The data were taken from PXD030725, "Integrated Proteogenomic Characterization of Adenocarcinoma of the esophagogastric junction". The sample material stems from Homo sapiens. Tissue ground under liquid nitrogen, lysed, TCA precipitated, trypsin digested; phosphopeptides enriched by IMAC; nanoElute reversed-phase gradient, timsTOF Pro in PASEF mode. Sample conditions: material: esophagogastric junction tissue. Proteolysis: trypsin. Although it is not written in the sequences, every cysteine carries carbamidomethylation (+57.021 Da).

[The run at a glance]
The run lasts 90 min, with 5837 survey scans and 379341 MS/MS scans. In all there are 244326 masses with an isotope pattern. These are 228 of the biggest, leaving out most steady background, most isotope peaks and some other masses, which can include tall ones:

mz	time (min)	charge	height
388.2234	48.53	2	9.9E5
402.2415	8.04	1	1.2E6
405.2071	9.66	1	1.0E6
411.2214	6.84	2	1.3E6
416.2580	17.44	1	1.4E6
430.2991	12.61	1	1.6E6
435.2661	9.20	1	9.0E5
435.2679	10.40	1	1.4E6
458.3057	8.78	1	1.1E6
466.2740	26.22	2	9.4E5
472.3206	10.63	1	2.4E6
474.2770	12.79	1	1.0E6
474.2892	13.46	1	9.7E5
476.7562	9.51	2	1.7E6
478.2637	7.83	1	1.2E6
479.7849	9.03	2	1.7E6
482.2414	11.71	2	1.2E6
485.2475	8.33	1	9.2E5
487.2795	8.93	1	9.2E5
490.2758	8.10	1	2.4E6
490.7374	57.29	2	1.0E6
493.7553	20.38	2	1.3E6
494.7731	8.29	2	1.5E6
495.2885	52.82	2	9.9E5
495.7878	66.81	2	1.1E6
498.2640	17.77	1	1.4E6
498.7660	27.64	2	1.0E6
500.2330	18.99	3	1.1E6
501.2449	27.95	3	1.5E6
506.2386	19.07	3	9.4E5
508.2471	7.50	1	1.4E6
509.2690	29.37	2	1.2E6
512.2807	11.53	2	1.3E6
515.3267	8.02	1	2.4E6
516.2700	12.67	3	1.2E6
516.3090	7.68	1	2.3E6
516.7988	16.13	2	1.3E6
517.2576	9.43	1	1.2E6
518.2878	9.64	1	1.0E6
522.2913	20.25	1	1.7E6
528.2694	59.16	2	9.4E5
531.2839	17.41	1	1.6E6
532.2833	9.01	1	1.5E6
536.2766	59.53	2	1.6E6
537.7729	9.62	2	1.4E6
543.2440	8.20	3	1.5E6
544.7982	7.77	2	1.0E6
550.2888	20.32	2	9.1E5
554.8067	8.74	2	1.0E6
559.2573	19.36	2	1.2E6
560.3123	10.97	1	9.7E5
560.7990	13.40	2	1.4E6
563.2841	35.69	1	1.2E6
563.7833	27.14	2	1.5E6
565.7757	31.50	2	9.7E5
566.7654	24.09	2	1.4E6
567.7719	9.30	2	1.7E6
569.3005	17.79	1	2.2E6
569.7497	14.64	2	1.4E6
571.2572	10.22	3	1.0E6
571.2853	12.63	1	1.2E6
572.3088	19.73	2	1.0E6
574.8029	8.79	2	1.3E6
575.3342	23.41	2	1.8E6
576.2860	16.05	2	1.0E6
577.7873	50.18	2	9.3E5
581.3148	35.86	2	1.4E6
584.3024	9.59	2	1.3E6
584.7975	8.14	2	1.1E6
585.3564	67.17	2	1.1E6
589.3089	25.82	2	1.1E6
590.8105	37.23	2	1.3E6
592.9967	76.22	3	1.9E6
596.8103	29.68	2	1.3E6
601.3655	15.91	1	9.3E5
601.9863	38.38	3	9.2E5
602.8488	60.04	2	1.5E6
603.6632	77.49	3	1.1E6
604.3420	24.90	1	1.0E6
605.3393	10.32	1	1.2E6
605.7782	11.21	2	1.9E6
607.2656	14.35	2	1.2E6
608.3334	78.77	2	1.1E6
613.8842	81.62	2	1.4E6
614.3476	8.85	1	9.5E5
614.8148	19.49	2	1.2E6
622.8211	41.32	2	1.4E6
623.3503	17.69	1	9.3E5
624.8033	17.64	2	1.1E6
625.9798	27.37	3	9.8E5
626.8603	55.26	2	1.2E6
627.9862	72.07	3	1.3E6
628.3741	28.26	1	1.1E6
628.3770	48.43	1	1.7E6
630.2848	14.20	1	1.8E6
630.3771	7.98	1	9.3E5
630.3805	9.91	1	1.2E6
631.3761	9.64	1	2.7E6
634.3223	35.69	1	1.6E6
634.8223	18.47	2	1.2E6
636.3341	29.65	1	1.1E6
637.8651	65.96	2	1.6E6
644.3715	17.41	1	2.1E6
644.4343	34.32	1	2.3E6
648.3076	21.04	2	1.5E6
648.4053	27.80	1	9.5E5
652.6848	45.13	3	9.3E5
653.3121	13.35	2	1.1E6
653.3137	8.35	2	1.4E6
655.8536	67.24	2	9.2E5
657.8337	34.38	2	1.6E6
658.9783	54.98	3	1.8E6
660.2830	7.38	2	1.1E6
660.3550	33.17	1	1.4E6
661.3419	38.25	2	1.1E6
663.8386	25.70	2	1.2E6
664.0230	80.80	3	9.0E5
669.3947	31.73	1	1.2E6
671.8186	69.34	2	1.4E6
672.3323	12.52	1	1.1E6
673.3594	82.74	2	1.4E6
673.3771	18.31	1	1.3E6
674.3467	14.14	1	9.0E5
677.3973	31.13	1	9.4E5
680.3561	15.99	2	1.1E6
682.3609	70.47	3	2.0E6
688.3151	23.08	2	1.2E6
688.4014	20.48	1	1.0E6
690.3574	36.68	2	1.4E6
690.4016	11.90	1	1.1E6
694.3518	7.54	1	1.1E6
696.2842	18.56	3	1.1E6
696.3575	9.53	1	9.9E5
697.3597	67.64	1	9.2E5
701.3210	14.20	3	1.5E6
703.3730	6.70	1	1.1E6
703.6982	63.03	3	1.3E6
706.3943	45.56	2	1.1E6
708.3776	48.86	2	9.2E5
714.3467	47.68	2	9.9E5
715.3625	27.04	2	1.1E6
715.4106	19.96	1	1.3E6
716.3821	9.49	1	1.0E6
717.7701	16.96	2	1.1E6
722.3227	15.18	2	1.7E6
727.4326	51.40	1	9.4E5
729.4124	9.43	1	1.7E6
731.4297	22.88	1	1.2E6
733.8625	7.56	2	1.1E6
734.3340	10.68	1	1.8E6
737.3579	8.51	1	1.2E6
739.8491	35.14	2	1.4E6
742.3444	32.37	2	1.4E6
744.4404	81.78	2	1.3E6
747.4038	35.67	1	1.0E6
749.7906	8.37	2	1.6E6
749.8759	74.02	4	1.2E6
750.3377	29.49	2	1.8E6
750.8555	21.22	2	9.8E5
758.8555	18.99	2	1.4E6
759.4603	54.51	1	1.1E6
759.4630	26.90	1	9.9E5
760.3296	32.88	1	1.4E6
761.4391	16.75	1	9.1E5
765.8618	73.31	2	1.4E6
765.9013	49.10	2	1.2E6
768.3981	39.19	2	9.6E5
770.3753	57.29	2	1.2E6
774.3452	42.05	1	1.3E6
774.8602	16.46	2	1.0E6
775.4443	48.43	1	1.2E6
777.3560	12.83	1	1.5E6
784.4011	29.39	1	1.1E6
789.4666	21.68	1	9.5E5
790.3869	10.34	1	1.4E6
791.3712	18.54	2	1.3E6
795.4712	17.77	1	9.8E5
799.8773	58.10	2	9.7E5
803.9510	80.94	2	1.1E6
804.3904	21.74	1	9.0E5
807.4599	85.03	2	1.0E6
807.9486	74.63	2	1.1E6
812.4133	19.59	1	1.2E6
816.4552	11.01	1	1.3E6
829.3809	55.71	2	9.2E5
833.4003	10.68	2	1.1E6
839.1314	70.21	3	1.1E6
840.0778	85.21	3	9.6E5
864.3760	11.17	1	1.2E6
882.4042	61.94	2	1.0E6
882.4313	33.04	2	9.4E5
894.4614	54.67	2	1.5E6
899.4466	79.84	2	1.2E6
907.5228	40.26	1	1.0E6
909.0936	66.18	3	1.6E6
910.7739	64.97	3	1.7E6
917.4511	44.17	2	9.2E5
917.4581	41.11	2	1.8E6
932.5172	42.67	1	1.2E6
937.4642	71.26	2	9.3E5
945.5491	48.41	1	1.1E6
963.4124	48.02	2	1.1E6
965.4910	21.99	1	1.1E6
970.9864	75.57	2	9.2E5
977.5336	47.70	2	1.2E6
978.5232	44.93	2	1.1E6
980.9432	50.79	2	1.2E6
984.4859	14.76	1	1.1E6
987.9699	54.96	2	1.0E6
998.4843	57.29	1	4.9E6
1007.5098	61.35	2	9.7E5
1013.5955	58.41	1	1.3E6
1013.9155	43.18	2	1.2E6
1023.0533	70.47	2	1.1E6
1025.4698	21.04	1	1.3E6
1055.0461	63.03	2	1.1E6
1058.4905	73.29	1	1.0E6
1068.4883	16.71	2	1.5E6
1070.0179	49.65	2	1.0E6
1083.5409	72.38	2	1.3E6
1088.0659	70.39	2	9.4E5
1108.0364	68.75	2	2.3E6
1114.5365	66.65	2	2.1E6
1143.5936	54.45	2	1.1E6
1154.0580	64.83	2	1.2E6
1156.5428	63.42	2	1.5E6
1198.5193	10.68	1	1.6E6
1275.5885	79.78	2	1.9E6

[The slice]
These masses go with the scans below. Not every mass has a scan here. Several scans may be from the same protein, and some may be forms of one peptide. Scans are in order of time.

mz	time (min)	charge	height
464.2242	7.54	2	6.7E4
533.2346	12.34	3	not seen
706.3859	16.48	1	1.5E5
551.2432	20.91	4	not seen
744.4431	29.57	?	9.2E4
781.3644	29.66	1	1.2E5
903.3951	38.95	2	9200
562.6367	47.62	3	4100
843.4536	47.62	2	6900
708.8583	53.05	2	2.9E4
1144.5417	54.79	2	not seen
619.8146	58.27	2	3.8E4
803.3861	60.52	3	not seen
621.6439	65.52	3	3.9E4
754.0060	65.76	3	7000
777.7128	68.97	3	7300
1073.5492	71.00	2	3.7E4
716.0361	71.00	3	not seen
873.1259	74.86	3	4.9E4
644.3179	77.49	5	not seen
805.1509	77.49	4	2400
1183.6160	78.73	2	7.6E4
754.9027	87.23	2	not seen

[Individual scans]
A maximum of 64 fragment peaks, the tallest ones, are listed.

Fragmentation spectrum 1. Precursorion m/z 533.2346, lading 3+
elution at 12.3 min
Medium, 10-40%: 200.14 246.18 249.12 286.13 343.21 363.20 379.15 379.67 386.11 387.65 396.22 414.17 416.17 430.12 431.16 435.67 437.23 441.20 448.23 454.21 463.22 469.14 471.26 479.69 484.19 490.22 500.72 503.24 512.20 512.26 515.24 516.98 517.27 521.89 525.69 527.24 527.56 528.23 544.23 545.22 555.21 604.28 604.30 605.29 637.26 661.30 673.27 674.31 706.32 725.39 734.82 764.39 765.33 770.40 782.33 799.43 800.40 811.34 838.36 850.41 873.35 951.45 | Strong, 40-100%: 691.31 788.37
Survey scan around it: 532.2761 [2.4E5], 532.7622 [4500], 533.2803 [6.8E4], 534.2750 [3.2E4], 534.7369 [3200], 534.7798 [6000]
Interpreted peaks: 249.12 [a2], 343.21 [y3], 414.17 [b3], 416.17 [FHM internal], 441.20 [y11(3+)], 454.21 [y8-18(2+)], 463.22 [y8(2+)], 503.24 [y4], 527.24 [y9(2+)], 527.56 [precursor-17(3+)], 544.23 [FHMQ internal], 545.22 [b4], 604.28 [y5], 661.30 [y11(2+)], 673.27 [b5], 691.31 [y6], 734.82 [y12(2+)], 788.37 [y7]
Suggested sequence: EFHMQHPSTCPAR (confident, 99%)
Protein: Epithelial splicing regulatory protein 2 (ESRP2, Q9H6T0)

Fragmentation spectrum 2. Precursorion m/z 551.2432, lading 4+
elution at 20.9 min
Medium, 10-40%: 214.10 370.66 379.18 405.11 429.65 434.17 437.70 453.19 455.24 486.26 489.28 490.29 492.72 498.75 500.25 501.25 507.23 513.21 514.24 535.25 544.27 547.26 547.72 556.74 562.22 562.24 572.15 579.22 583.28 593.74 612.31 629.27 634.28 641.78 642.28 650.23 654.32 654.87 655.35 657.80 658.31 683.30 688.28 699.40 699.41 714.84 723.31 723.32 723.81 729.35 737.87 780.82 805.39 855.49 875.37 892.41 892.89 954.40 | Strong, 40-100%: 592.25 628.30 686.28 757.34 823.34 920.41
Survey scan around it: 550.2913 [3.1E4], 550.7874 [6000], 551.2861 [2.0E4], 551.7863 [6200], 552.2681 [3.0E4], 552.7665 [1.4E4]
Interpreted peaks: 370.66 [b6-17(2+)], 379.18 [b6(2+)], 500.25 [b4], 513.21 [y9(2+)], 514.24 [y4], 547.72 [y10-18(2+)], 556.74 [y10(2+)], 592.25 [y11(2+)], 628.30 [b5], 629.27 [y5], 641.78 [y12(2+)], 686.28 [y6], 723.31 [y13(2+)], 723.81 [y13(2+)+i], 729.35 [a6], 757.34 [b6], 823.34 [y7], 892.41 [a7], 920.41 [b7], 954.40 [y8]
Suggested sequence: DRVEQEYVASAMHGDSHDR (confident, 99%)
Protein: Mechanosensitive cation channel TMEM63B (TMEM63B, Q5T3F8)

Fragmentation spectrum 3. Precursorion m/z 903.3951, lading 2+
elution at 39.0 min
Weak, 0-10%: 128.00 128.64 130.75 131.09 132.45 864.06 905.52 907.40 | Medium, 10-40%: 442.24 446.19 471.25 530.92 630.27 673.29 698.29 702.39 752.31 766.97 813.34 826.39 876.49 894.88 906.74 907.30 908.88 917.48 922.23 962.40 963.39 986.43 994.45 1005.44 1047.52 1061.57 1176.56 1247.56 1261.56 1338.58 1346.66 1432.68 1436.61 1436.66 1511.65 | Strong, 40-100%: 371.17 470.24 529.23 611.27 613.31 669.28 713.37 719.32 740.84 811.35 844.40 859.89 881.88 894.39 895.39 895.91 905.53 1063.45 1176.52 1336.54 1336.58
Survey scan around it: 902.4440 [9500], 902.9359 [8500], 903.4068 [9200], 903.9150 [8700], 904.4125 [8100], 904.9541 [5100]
Interpreted peaks: 371.17 [b3], 442.24 [a4], 470.24 [b4], 529.23 [y4], 611.27 [y5-17], 630.27 [b5], 698.29 [y6-17], 811.35 [y13(2+)], 826.39 [b7-18], 844.40 [b7], 859.89 [y14(2+)], 894.39 [precursor-18(2+)], 894.88 [precursor-17(2+)], 962.40 [y8], 986.43 [b8-18], 1063.45 [y9], 1176.52 [y10], 1336.54 [y11]
Suggested sequence: SPWVCLTCSSVHCGR (confident, 99%)
Protein: Ubiquitin carboxyl-terminal hydrolase 3 (USP3, Q9Y6I4)

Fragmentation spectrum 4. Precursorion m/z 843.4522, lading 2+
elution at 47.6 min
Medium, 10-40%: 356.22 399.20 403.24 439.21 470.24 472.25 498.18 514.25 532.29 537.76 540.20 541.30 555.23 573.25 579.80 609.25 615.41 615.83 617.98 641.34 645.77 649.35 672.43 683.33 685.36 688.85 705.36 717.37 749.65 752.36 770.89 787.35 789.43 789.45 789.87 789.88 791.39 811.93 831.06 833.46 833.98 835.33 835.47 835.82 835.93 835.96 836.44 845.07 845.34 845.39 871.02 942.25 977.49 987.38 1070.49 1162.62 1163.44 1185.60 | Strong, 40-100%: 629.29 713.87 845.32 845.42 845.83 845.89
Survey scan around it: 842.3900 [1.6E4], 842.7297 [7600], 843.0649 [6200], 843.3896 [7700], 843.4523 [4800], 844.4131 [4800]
Interpreted peaks: 514.25 [b4], 615.41 [y5], 629.29 [b5], 649.35 [b13(2+)], 672.43 [y6], 705.36 [b14-17(2+)], 713.87 [b14(2+)]
Suggested sequence: LREDDVGTGAGLLEIK (possible, 50%)
Protein: T-complex protein 1 subunit gamma (CCT3, P49368), if the peptide is right

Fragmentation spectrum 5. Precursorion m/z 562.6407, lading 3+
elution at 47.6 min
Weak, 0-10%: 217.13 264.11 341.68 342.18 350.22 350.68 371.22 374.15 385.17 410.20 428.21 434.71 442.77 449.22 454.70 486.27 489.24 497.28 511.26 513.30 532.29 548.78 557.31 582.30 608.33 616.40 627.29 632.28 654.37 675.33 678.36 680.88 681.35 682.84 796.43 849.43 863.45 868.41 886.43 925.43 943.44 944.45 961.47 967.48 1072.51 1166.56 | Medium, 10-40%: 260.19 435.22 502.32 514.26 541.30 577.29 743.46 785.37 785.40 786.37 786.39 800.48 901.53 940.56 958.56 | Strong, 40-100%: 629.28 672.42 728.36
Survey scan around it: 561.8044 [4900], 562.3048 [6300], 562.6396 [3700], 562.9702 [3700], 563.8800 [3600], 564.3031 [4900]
Interpreted peaks: 260.19 [y2], 371.22 [y3-18], 434.71 [b8-18(2+)], 502.32 [y4], 514.26 [b4], 629.28 [b5], 672.42 [y6], 728.36 [b6], 743.46 [y7], 785.37 [b7], 800.48 [y8], 868.41 [b8-18], 886.43 [b8], 901.53 [y9], 925.43 [b9-18], 943.44 [b9], 958.56 [y10], 1166.56 [b12-18]
Suggested sequence: LREDDVGTGAGLLEIK (confident, 99%)
Protein: T-complex protein 1 subunit gamma (CCT3, P49368)

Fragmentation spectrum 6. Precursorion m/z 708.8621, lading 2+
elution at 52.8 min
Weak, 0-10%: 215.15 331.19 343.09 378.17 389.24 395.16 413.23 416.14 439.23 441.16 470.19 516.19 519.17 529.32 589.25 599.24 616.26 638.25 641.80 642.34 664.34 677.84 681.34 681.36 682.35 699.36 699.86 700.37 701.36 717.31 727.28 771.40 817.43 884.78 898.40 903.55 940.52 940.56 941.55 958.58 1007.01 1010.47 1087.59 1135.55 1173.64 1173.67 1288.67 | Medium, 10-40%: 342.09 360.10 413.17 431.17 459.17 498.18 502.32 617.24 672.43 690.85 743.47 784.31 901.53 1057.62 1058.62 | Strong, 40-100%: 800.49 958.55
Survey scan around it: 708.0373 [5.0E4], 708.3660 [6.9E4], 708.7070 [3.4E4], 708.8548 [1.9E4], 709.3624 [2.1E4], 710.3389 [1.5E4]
Relative to scan 5, the neutral mass is about 269.19 Da lighter. Recurring here: that scan's y4, y6, y7, y8, y9 and y10. Moved by the same mass: that scan's b5 to 360.10 (b3 here), b6 to 459.17 (b4 here), b7 to 516.19 (b5 here), b8 to 617.24 (b6 here).
Interpreted peaks: 342.09 [b3-18], 360.10 [b3], 389.24 [y3], 431.17 [a4], 441.16 [b4-18], 459.17 [b4], 498.18 [b5-18], 502.32 [y4], 516.19 [b5], 589.25 [a6], 599.24 [b6-18], 617.24 [b6], 672.43 [y6], 699.86 [precursor-18(2+)], 727.28 [b8-18], 743.47 [y7], 784.31 [b9-18], 800.49 [y8], 901.53 [y9], 940.56 [y10-18], 958.55 [y10], 1010.47 [b11-18], 1057.62 [y11], 1058.62 [y11+i]
Suggested sequence: EDDVGTGAGLLEIK (confident, 99%)
Protein: T-complex protein 1 subunit gamma (CCT3, P49368)

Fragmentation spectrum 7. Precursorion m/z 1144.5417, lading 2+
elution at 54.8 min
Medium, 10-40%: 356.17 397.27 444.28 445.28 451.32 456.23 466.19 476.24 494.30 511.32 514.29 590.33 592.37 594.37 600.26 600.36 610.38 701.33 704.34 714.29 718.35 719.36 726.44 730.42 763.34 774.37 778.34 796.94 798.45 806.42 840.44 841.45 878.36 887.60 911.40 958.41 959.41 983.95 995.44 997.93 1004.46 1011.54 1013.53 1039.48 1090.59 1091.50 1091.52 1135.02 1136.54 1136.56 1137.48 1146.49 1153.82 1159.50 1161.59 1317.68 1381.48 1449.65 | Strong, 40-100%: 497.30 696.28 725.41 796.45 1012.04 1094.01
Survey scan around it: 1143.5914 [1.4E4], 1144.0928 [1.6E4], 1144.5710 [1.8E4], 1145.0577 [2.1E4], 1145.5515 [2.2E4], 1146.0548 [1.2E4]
Interpreted peaks: 444.28 [y4], 466.19 [b5-18], 600.36 [y6], 696.28 [b7-18], 701.33 [y14-17(2+)], 714.29 [b7]
Suggested sequence: EEGPAETVGSEASDTVEGVLPSK (possible, 60%)
Protein: Death-inducer obliterator 1 (DIDO1, Q9BTC0), if the peptide is right

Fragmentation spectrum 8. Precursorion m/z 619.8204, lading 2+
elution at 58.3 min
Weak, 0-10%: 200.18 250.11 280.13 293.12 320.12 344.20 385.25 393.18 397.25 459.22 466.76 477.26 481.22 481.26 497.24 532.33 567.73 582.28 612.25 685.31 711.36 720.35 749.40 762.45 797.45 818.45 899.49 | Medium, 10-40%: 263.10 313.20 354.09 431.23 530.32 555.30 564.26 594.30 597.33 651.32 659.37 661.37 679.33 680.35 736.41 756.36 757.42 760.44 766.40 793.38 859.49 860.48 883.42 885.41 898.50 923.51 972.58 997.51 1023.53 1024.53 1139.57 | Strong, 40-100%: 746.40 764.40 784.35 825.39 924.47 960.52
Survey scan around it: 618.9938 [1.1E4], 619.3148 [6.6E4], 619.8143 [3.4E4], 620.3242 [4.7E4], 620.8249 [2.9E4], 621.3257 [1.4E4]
Interpreted peaks: 385.25 [y3], 532.33 [y4], 661.37 [y5], 760.44 [y6], 923.51 [y7], 1024.53 [y8], 1139.57 [y9]
Suggested sequence: VDTYVEFPLR (probable, 90%)
Protein: Ubiquitin carboxyl-terminal hydrolase 3 (USP3, Q9Y6I4)
Apparently also in the isolation window: YKEEYAVLISEAQAIK (3+, m/z 619.00): 659.37 [y6], 746.40 [y7], 784.35 [b6], 859.49 [y8], 883.42 [b7], 972.58 [y9]

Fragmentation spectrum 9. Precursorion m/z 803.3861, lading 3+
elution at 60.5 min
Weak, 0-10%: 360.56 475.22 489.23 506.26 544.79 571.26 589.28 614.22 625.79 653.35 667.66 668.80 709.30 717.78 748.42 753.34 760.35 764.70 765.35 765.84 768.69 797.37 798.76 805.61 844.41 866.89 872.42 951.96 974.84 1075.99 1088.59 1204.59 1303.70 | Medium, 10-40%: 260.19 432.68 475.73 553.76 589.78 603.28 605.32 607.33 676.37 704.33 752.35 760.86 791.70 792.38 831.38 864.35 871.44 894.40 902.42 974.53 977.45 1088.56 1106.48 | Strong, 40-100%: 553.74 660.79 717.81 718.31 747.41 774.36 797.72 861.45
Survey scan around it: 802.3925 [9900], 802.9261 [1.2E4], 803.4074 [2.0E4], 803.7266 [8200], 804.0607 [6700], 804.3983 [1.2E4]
Interpreted peaks: 260.19 [y2], 432.68 [b8(2+)], 489.23 [b9(2+)], 506.26 [y4], 544.79 [y10(2+)], 553.74 [b10(2+)], 603.28 [b11(2+)], 605.32 [y5], 660.79 [b12(2+)], 676.37 [y6], 704.33 [b7], 709.30 [b13-17(2+)], 717.81 [b13(2+)], 747.41 [y7], 765.35 [b14-18(2+)], 765.84 [b14-17(2+)], 774.36 [b14(2+)], 797.72 [precursor-17(3+)], 831.38 [b15(2+)], 844.41 [y8-17], 861.45 [y8], 864.35 [b8], 866.89 [b16(2+)], 902.42 [b17(2+)], 951.96 [b18(2+)], 974.53 [y9], 977.45 [b9], 1088.59 [y10], 1106.48 [b10]
Suggested sequence: AGGMHHICIEVDNINAAVMDLK (confident, 99%)
Protein: Methylmalonyl-CoA epimerase, mitochondrial (MCEE, Q96PE7)

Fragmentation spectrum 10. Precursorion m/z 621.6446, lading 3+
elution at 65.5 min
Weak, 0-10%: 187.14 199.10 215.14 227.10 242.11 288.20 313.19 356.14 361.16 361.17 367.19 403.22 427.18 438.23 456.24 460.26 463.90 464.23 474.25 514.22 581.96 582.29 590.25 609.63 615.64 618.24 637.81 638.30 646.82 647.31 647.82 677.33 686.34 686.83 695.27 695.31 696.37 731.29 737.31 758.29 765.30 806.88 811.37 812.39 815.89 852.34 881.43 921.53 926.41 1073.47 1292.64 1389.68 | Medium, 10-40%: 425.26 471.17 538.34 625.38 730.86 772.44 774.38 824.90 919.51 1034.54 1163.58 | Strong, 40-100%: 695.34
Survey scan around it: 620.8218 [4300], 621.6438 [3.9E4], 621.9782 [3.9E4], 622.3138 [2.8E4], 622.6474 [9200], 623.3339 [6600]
Interpreted peaks: 187.14 [a2], 215.14 [b2], 582.29 [y11(2+)], 615.64 [precursor-18(3+)], 637.81 [y12-18(2+)], 638.30 [y12-17(2+)], 646.82 [y12(2+)], 647.31 [y12(2+)+i], 815.89 [y16-18(2+)], 824.90 [y16(2+)], 881.43 [y17(2+)], 1163.58 [y11], 1292.64 [y12]
Suggested sequence: TLDGALENAQNLGYQGAK (possible, 60%)
Protein: Protein-glucosylgalactosylhydroxylysine glucosidase (PGGHG, Q32M88), if the peptide is right

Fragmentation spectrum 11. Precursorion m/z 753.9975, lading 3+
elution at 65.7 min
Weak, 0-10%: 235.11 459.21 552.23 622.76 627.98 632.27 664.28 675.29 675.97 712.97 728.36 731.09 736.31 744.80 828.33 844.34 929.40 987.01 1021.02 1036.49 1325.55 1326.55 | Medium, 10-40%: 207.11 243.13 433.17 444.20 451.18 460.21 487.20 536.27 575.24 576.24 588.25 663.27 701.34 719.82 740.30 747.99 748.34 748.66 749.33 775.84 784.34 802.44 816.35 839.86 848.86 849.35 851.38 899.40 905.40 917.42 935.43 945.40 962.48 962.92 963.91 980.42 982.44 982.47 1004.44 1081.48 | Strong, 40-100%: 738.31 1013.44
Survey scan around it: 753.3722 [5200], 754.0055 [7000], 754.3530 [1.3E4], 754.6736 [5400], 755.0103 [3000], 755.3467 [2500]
Interpreted peaks: 235.11 [b2], 243.13 [LE internal], 433.17 [b4-18], 444.20 [y3], 451.18 [b4], 459.21 [TDLE internal], 487.20 [DLEE internal], 575.24 [y4], 663.27 [y10(2+)], 675.29 [b6-18], 719.82 [y11(2+)], 738.31 [y5], 747.99 [precursor-18(3+)], 775.84 [y12-17(2+)], 784.34 [y12(2+)], 839.86 [y13-18(2+)], 848.86 [y13(2+)], 851.38 [y6], 905.40 [y14(2+)], 917.42 [b8-18], 935.43 [b8], 962.92 [y15(2+)], 980.42 [y7], 1004.44 [y16-18(2+)], 1013.44 [y16(2+)], 1081.48 [y8], 1325.55 [y10], 1326.55 [y10+i]
Suggested sequence: SFTDLEELDETELYMCHK (confident, 99%)
Protein: Ubiquitin carboxyl-terminal hydrolase 3 (USP3, Q9Y6I4)

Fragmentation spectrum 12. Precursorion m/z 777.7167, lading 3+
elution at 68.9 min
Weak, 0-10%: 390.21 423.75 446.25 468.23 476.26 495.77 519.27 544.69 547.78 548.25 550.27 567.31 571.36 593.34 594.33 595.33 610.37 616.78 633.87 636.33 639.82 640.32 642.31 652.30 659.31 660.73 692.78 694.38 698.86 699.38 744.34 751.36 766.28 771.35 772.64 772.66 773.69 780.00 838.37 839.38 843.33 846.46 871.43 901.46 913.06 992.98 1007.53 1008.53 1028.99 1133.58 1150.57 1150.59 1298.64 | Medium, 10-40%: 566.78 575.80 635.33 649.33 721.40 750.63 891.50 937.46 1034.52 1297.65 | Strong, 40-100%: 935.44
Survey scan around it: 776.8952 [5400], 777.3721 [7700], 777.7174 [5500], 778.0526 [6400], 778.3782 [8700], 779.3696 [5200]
Interpreted peaks: 446.25 [b8(2+)], 468.23 [y8(2+)], 575.80 [b11(2+)], 593.34 [b5], 640.32 [b12-18(2+)], 649.33 [b12(2+)], 652.30 [y5], 698.86 [b13(2+)], 721.40 [b6], 751.36 [y6], 891.50 [b8], 935.44 [y8], 1034.52 [y9], 1150.59 [b11], 1297.65 [b12]
Suggested sequence: HTLQLQGLDSGFVPSVQDFDK (probable, 90%)
Protein: Oxysterol-binding protein-related protein 9 (OSBPL9, Q96SU4)

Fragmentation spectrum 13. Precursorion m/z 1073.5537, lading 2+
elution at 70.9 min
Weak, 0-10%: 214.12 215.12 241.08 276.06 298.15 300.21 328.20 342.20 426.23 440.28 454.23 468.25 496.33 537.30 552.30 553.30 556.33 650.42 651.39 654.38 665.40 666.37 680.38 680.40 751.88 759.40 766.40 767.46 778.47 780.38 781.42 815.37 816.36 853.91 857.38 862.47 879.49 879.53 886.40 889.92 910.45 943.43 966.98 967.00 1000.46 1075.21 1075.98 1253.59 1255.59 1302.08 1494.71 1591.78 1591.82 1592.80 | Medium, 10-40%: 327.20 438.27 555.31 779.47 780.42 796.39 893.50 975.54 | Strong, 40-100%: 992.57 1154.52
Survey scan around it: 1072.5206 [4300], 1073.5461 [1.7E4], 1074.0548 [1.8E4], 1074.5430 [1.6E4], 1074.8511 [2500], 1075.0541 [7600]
Interpreted peaks: 214.12 [b2], 298.15 [y3], 327.20 [b3], 342.20 [LLD internal], 438.27 [PQLV internal], 440.28 [b4], 454.23 [LDPQ internal], 468.25 [y5], 537.30 [b5-18], 555.31 [b5], 780.42 [b7], 796.39 [y17(2+)], 815.37 [y8], 853.91 [y18(2+)], 886.40 [y9], 893.50 [b8], 910.45 [y19(2+)], 943.43 [y10], 967.00 [y20(2+)], 975.54 [b9-17], 992.57 [b9], 1000.46 [y11], 1154.52 [y13], 1253.59 [y14], 1494.71 [y16], 1591.78 [y17], 1592.80 [y17+i]
Suggested sequence: NVLLDPQLVPGGGASEMAVAHA (confident, 99%)
Protein: T-complex protein 1 subunit gamma (CCT3, P49368)

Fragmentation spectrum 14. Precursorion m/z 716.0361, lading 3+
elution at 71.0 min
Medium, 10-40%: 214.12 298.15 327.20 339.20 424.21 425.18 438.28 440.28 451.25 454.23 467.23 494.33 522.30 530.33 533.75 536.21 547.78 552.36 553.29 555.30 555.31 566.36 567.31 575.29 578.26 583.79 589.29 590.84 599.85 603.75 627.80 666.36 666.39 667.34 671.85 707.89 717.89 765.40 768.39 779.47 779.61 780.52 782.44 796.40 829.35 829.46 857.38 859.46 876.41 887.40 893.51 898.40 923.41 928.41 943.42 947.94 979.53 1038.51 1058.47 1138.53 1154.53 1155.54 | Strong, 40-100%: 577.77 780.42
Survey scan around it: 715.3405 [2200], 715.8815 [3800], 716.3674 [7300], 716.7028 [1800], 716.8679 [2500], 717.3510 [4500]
The same neutral mass as scan 13, in a different charge state and at about the same time. The peaks in common include that scan's b4, b5, b7, b8, y3, y10, y13 and y17(2+).
Interpreted peaks: 214.12 [b2], 298.15 [y3], 327.20 [b3], 339.20 [PQL internal], 440.28 [b4], 454.23 [LDPQ internal], 555.31 [b5], 577.77 [y13(2+)], 780.42 [b7], 796.40 [y17(2+)], 893.51 [b8], 943.42 [y10], 1154.53 [y13], 1155.54 [y13+i]
Suggested sequence: NVLLDPQLVPGGGASEMAVAHA (probable, 90%)
Protein: T-complex protein 1 subunit gamma (CCT3, P49368)

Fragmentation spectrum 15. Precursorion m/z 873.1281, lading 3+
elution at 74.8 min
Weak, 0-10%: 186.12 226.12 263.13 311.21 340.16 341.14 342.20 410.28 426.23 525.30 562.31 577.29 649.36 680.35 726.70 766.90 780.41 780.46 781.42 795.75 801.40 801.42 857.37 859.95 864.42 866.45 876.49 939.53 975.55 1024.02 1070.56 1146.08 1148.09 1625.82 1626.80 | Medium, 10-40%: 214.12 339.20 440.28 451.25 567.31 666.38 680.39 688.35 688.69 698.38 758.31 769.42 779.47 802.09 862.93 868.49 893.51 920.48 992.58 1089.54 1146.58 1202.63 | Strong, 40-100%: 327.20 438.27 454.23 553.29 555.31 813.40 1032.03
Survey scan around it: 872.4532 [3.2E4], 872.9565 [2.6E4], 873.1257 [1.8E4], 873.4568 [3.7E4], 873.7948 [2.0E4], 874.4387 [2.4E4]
Against scan 13, this peptide measures about 471.27 Da heavier. Shared peaks include that scan's b2, b3, b4, b5, b7, b8 and b9. Shifted by that mass, divided by the ion's charge: that scan's y3 to 769.42 (y7 here), y5 to 939.53 (y9 here), y13 to 1625.82 (y17 here), y17(2+) to 1032.03 (y21(2+) here), y18(2+) to 1089.54 (y22(2+) here).
Interpreted peaks: 186.12 [a2], 214.12 [b2], 226.12 [PQ internal], 327.20 [b3], 339.20 [PQL internal], 340.16 [PGGGA internal], 341.14 [DPQ internal], 426.23 [y8-17(2+)], 438.27 [PQLV internal], 440.28 [b4], 454.23 [LDPQ internal], 555.31 [b5], 698.38 [y6], 769.42 [y7], 780.41 [b7], 802.09 [y24(3+)], 813.40 [y17(2+)], 862.93 [y18(2+)], 868.49 [y8], 876.49 [b8-17], 893.51 [b8], 939.53 [y9], 975.55 [b9-17], 992.58 [b9], 1032.03 [y21(2+)], 1070.56 [y10], 1089.54 [y22(2+)], 1146.08 [y23(2+)], 1146.58 [y23(2+)+i], 1202.63 [y24(2+)], 1625.82 [y17]
Suggested sequence: NVLLDPQLVPGGGASEMAVAHALTEK (probable, 90%)
Protein: T-complex protein 1 subunit gamma (CCT3, P49368)

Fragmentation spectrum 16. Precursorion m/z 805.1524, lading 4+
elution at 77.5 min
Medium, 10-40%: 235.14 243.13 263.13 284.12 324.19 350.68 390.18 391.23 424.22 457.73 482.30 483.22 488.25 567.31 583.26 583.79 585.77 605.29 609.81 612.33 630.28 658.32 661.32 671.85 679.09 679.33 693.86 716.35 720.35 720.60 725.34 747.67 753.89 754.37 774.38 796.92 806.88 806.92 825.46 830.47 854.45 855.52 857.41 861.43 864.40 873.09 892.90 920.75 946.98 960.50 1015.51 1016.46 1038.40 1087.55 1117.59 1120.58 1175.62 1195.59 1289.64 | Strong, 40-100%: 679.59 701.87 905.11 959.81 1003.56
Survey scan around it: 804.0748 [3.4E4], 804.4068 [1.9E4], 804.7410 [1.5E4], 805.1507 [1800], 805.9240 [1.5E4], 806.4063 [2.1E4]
Interpreted peaks: 243.13 [b2], 324.19 [b3-18], 716.35 [b6], 753.89 [y12(2+)], 825.46 [y6], 905.11 [y22(3+)], 946.98 [y15(2+)], 1015.51 [y16(2+)], 1087.55 [b9]
Suggested sequence: EIVYPNIEETHWLSNLESTHWLEHIK (probable, 90%)
Protein: Phosphatidylinositol-3,5-bisphosphate 3-phosphatase MTMR2 (MTMR2, Q13614)

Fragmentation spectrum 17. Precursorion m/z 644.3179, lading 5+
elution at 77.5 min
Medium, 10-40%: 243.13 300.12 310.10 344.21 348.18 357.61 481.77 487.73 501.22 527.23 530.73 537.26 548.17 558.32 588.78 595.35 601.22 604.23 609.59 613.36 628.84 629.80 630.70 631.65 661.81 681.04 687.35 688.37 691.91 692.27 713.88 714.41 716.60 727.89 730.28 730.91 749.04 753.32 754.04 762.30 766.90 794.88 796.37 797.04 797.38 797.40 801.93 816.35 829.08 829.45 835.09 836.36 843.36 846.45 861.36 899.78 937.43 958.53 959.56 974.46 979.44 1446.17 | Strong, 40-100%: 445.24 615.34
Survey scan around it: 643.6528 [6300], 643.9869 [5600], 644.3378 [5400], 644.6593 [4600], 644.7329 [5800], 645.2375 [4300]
Interpreted peaks: 243.13 [b2], 481.77 [y7(2+)], 631.65 [y15(3+)], 688.37 [y11-17(2+)], 754.04 [y18(3+)], 797.04 [y19(3+)], 797.38 [y19(3+)+i], 797.40 [y13(2+)], 829.45 [b7]
Suggested sequence: EIVYPNIEETHWLSNLESTHWLEHIK (possible, 60%)
Protein: Phosphatidylinositol-3,5-bisphosphate 3-phosphatase MTMR2 (MTMR2, Q13614), if the peptide is right

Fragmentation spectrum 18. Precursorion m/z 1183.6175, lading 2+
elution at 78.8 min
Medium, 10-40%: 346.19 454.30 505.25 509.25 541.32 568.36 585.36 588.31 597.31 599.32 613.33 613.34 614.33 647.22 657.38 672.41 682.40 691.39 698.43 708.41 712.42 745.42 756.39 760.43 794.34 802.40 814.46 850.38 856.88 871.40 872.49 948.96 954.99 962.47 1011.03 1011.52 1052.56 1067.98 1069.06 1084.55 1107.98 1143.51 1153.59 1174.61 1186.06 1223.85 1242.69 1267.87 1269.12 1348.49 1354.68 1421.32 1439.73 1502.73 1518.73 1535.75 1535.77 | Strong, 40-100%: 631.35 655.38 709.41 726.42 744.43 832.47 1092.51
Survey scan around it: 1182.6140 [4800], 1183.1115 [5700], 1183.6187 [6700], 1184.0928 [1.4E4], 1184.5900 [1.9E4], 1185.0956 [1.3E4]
Interpreted peaks: 346.19 [b3], 613.34 [b6-18], 631.35 [b6], 672.41 [y6-18], 726.42 [b7-18], 744.43 [b7], 1011.03 [y19(2+)], 1153.59 [y10], 1174.61 [precursor-18(2+)], 1518.73 [y14-17], 1535.77 [y14]
Suggested sequence: TIMIATISPADVNYGETLSTLR (possible, 60%)
Protein: Kinesin-like protein KIF16B (KIF16B, Q96L93), if the peptide is right

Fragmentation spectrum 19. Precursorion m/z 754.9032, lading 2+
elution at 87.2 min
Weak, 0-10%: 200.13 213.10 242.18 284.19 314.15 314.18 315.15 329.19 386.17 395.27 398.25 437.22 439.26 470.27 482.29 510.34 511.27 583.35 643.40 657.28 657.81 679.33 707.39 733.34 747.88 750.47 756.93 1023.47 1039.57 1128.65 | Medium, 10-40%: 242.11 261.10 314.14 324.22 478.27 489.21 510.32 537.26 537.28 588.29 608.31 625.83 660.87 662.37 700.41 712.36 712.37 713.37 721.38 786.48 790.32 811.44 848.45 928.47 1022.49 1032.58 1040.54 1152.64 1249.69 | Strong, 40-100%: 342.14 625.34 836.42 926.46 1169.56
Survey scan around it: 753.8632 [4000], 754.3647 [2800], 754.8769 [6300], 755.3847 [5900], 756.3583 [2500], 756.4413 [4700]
Interpreted peaks: 242.11 [b3-18], 439.26 [PLLD internal], 470.27 [b5], 478.27 [y4], 511.27 [y9-18(2+)], 583.35 [b6], 625.34 [y11(2+)], 660.87 [y12(2+)], 712.37 [y6], 811.44 [y7], 926.46 [y8], 1039.57 [y9], 1152.64 [y10], 1249.69 [y11]
Suggested sequence: STAPLLDVFSSMLK (confident, 99%)
Protein: Death-inducer obliterator 1 (DIDO1, Q9BTC0)

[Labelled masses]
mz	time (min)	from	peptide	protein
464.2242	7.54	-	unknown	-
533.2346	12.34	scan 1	EFHMQHPSTCPAR	ESRP2
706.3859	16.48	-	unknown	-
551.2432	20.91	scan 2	DRVEQEYVASAMHGDSHDR	TMEM63B
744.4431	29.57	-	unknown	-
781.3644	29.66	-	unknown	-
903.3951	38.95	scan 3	SPWVCLTCSSVHCGR	USP3
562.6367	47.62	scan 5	LREDDVGTGAGLLEIK	CCT3
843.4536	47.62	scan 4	LREDDVGTGAGLLEIK (only a guess)	CCT3, if the peptide is right
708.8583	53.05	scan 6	EDDVGTGAGLLEIK	CCT3
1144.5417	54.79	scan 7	EEGPAETVGSEASDTVEGVLPSK (uncertain)	DIDO1, if the peptide is right
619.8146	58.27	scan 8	VDTYVEFPLR	USP3
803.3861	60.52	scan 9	AGGMHHICIEVDNINAAVMDLK	MCEE
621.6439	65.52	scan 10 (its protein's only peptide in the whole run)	TLDGALENAQNLGYQGAK (uncertain)	PGGHG, if the peptide is right (rests on one peptide)
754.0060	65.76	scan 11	SFTDLEELDETELYMCHK	USP3
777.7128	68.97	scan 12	HTLQLQGLDSGFVPSVQDFDK	OSBPL9
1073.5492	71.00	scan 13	NVLLDPQLVPGGGASEMAVAHA	CCT3
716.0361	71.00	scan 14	NVLLDPQLVPGGGASEMAVAHA	CCT3
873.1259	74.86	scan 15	NVLLDPQLVPGGGASEMAVAHALTEK	CCT3
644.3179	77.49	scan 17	EIVYPNIEETHWLSNLESTHWLEHIK (uncertain)	MTMR2, if the peptide is right
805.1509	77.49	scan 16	EIVYPNIEETHWLSNLESTHWLEHIK	MTMR2
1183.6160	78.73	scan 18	TIMIATISPADVNYGETLSTLR (uncertain)	KIF16B, if the peptide is right
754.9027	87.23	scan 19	STAPLLDVFSSMLK	DIDO1

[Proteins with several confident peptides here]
- Scans 3, 8 and 11: 3 peptides of Ubiquitin carboxyl-terminal hydrolase 3 (USP3, Q9Y6I4). These scans cover residues 37-51, 370-387 and 424-433 of its 520 residues.
- Scans 5, 6, 13, 14 and 15: 4 peptides of T-complex protein 1 subunit gamma (CCT3, P49368). These scans cover residues 338-353 and 400-425 of its 545 residues. Scan 4 may belong here too.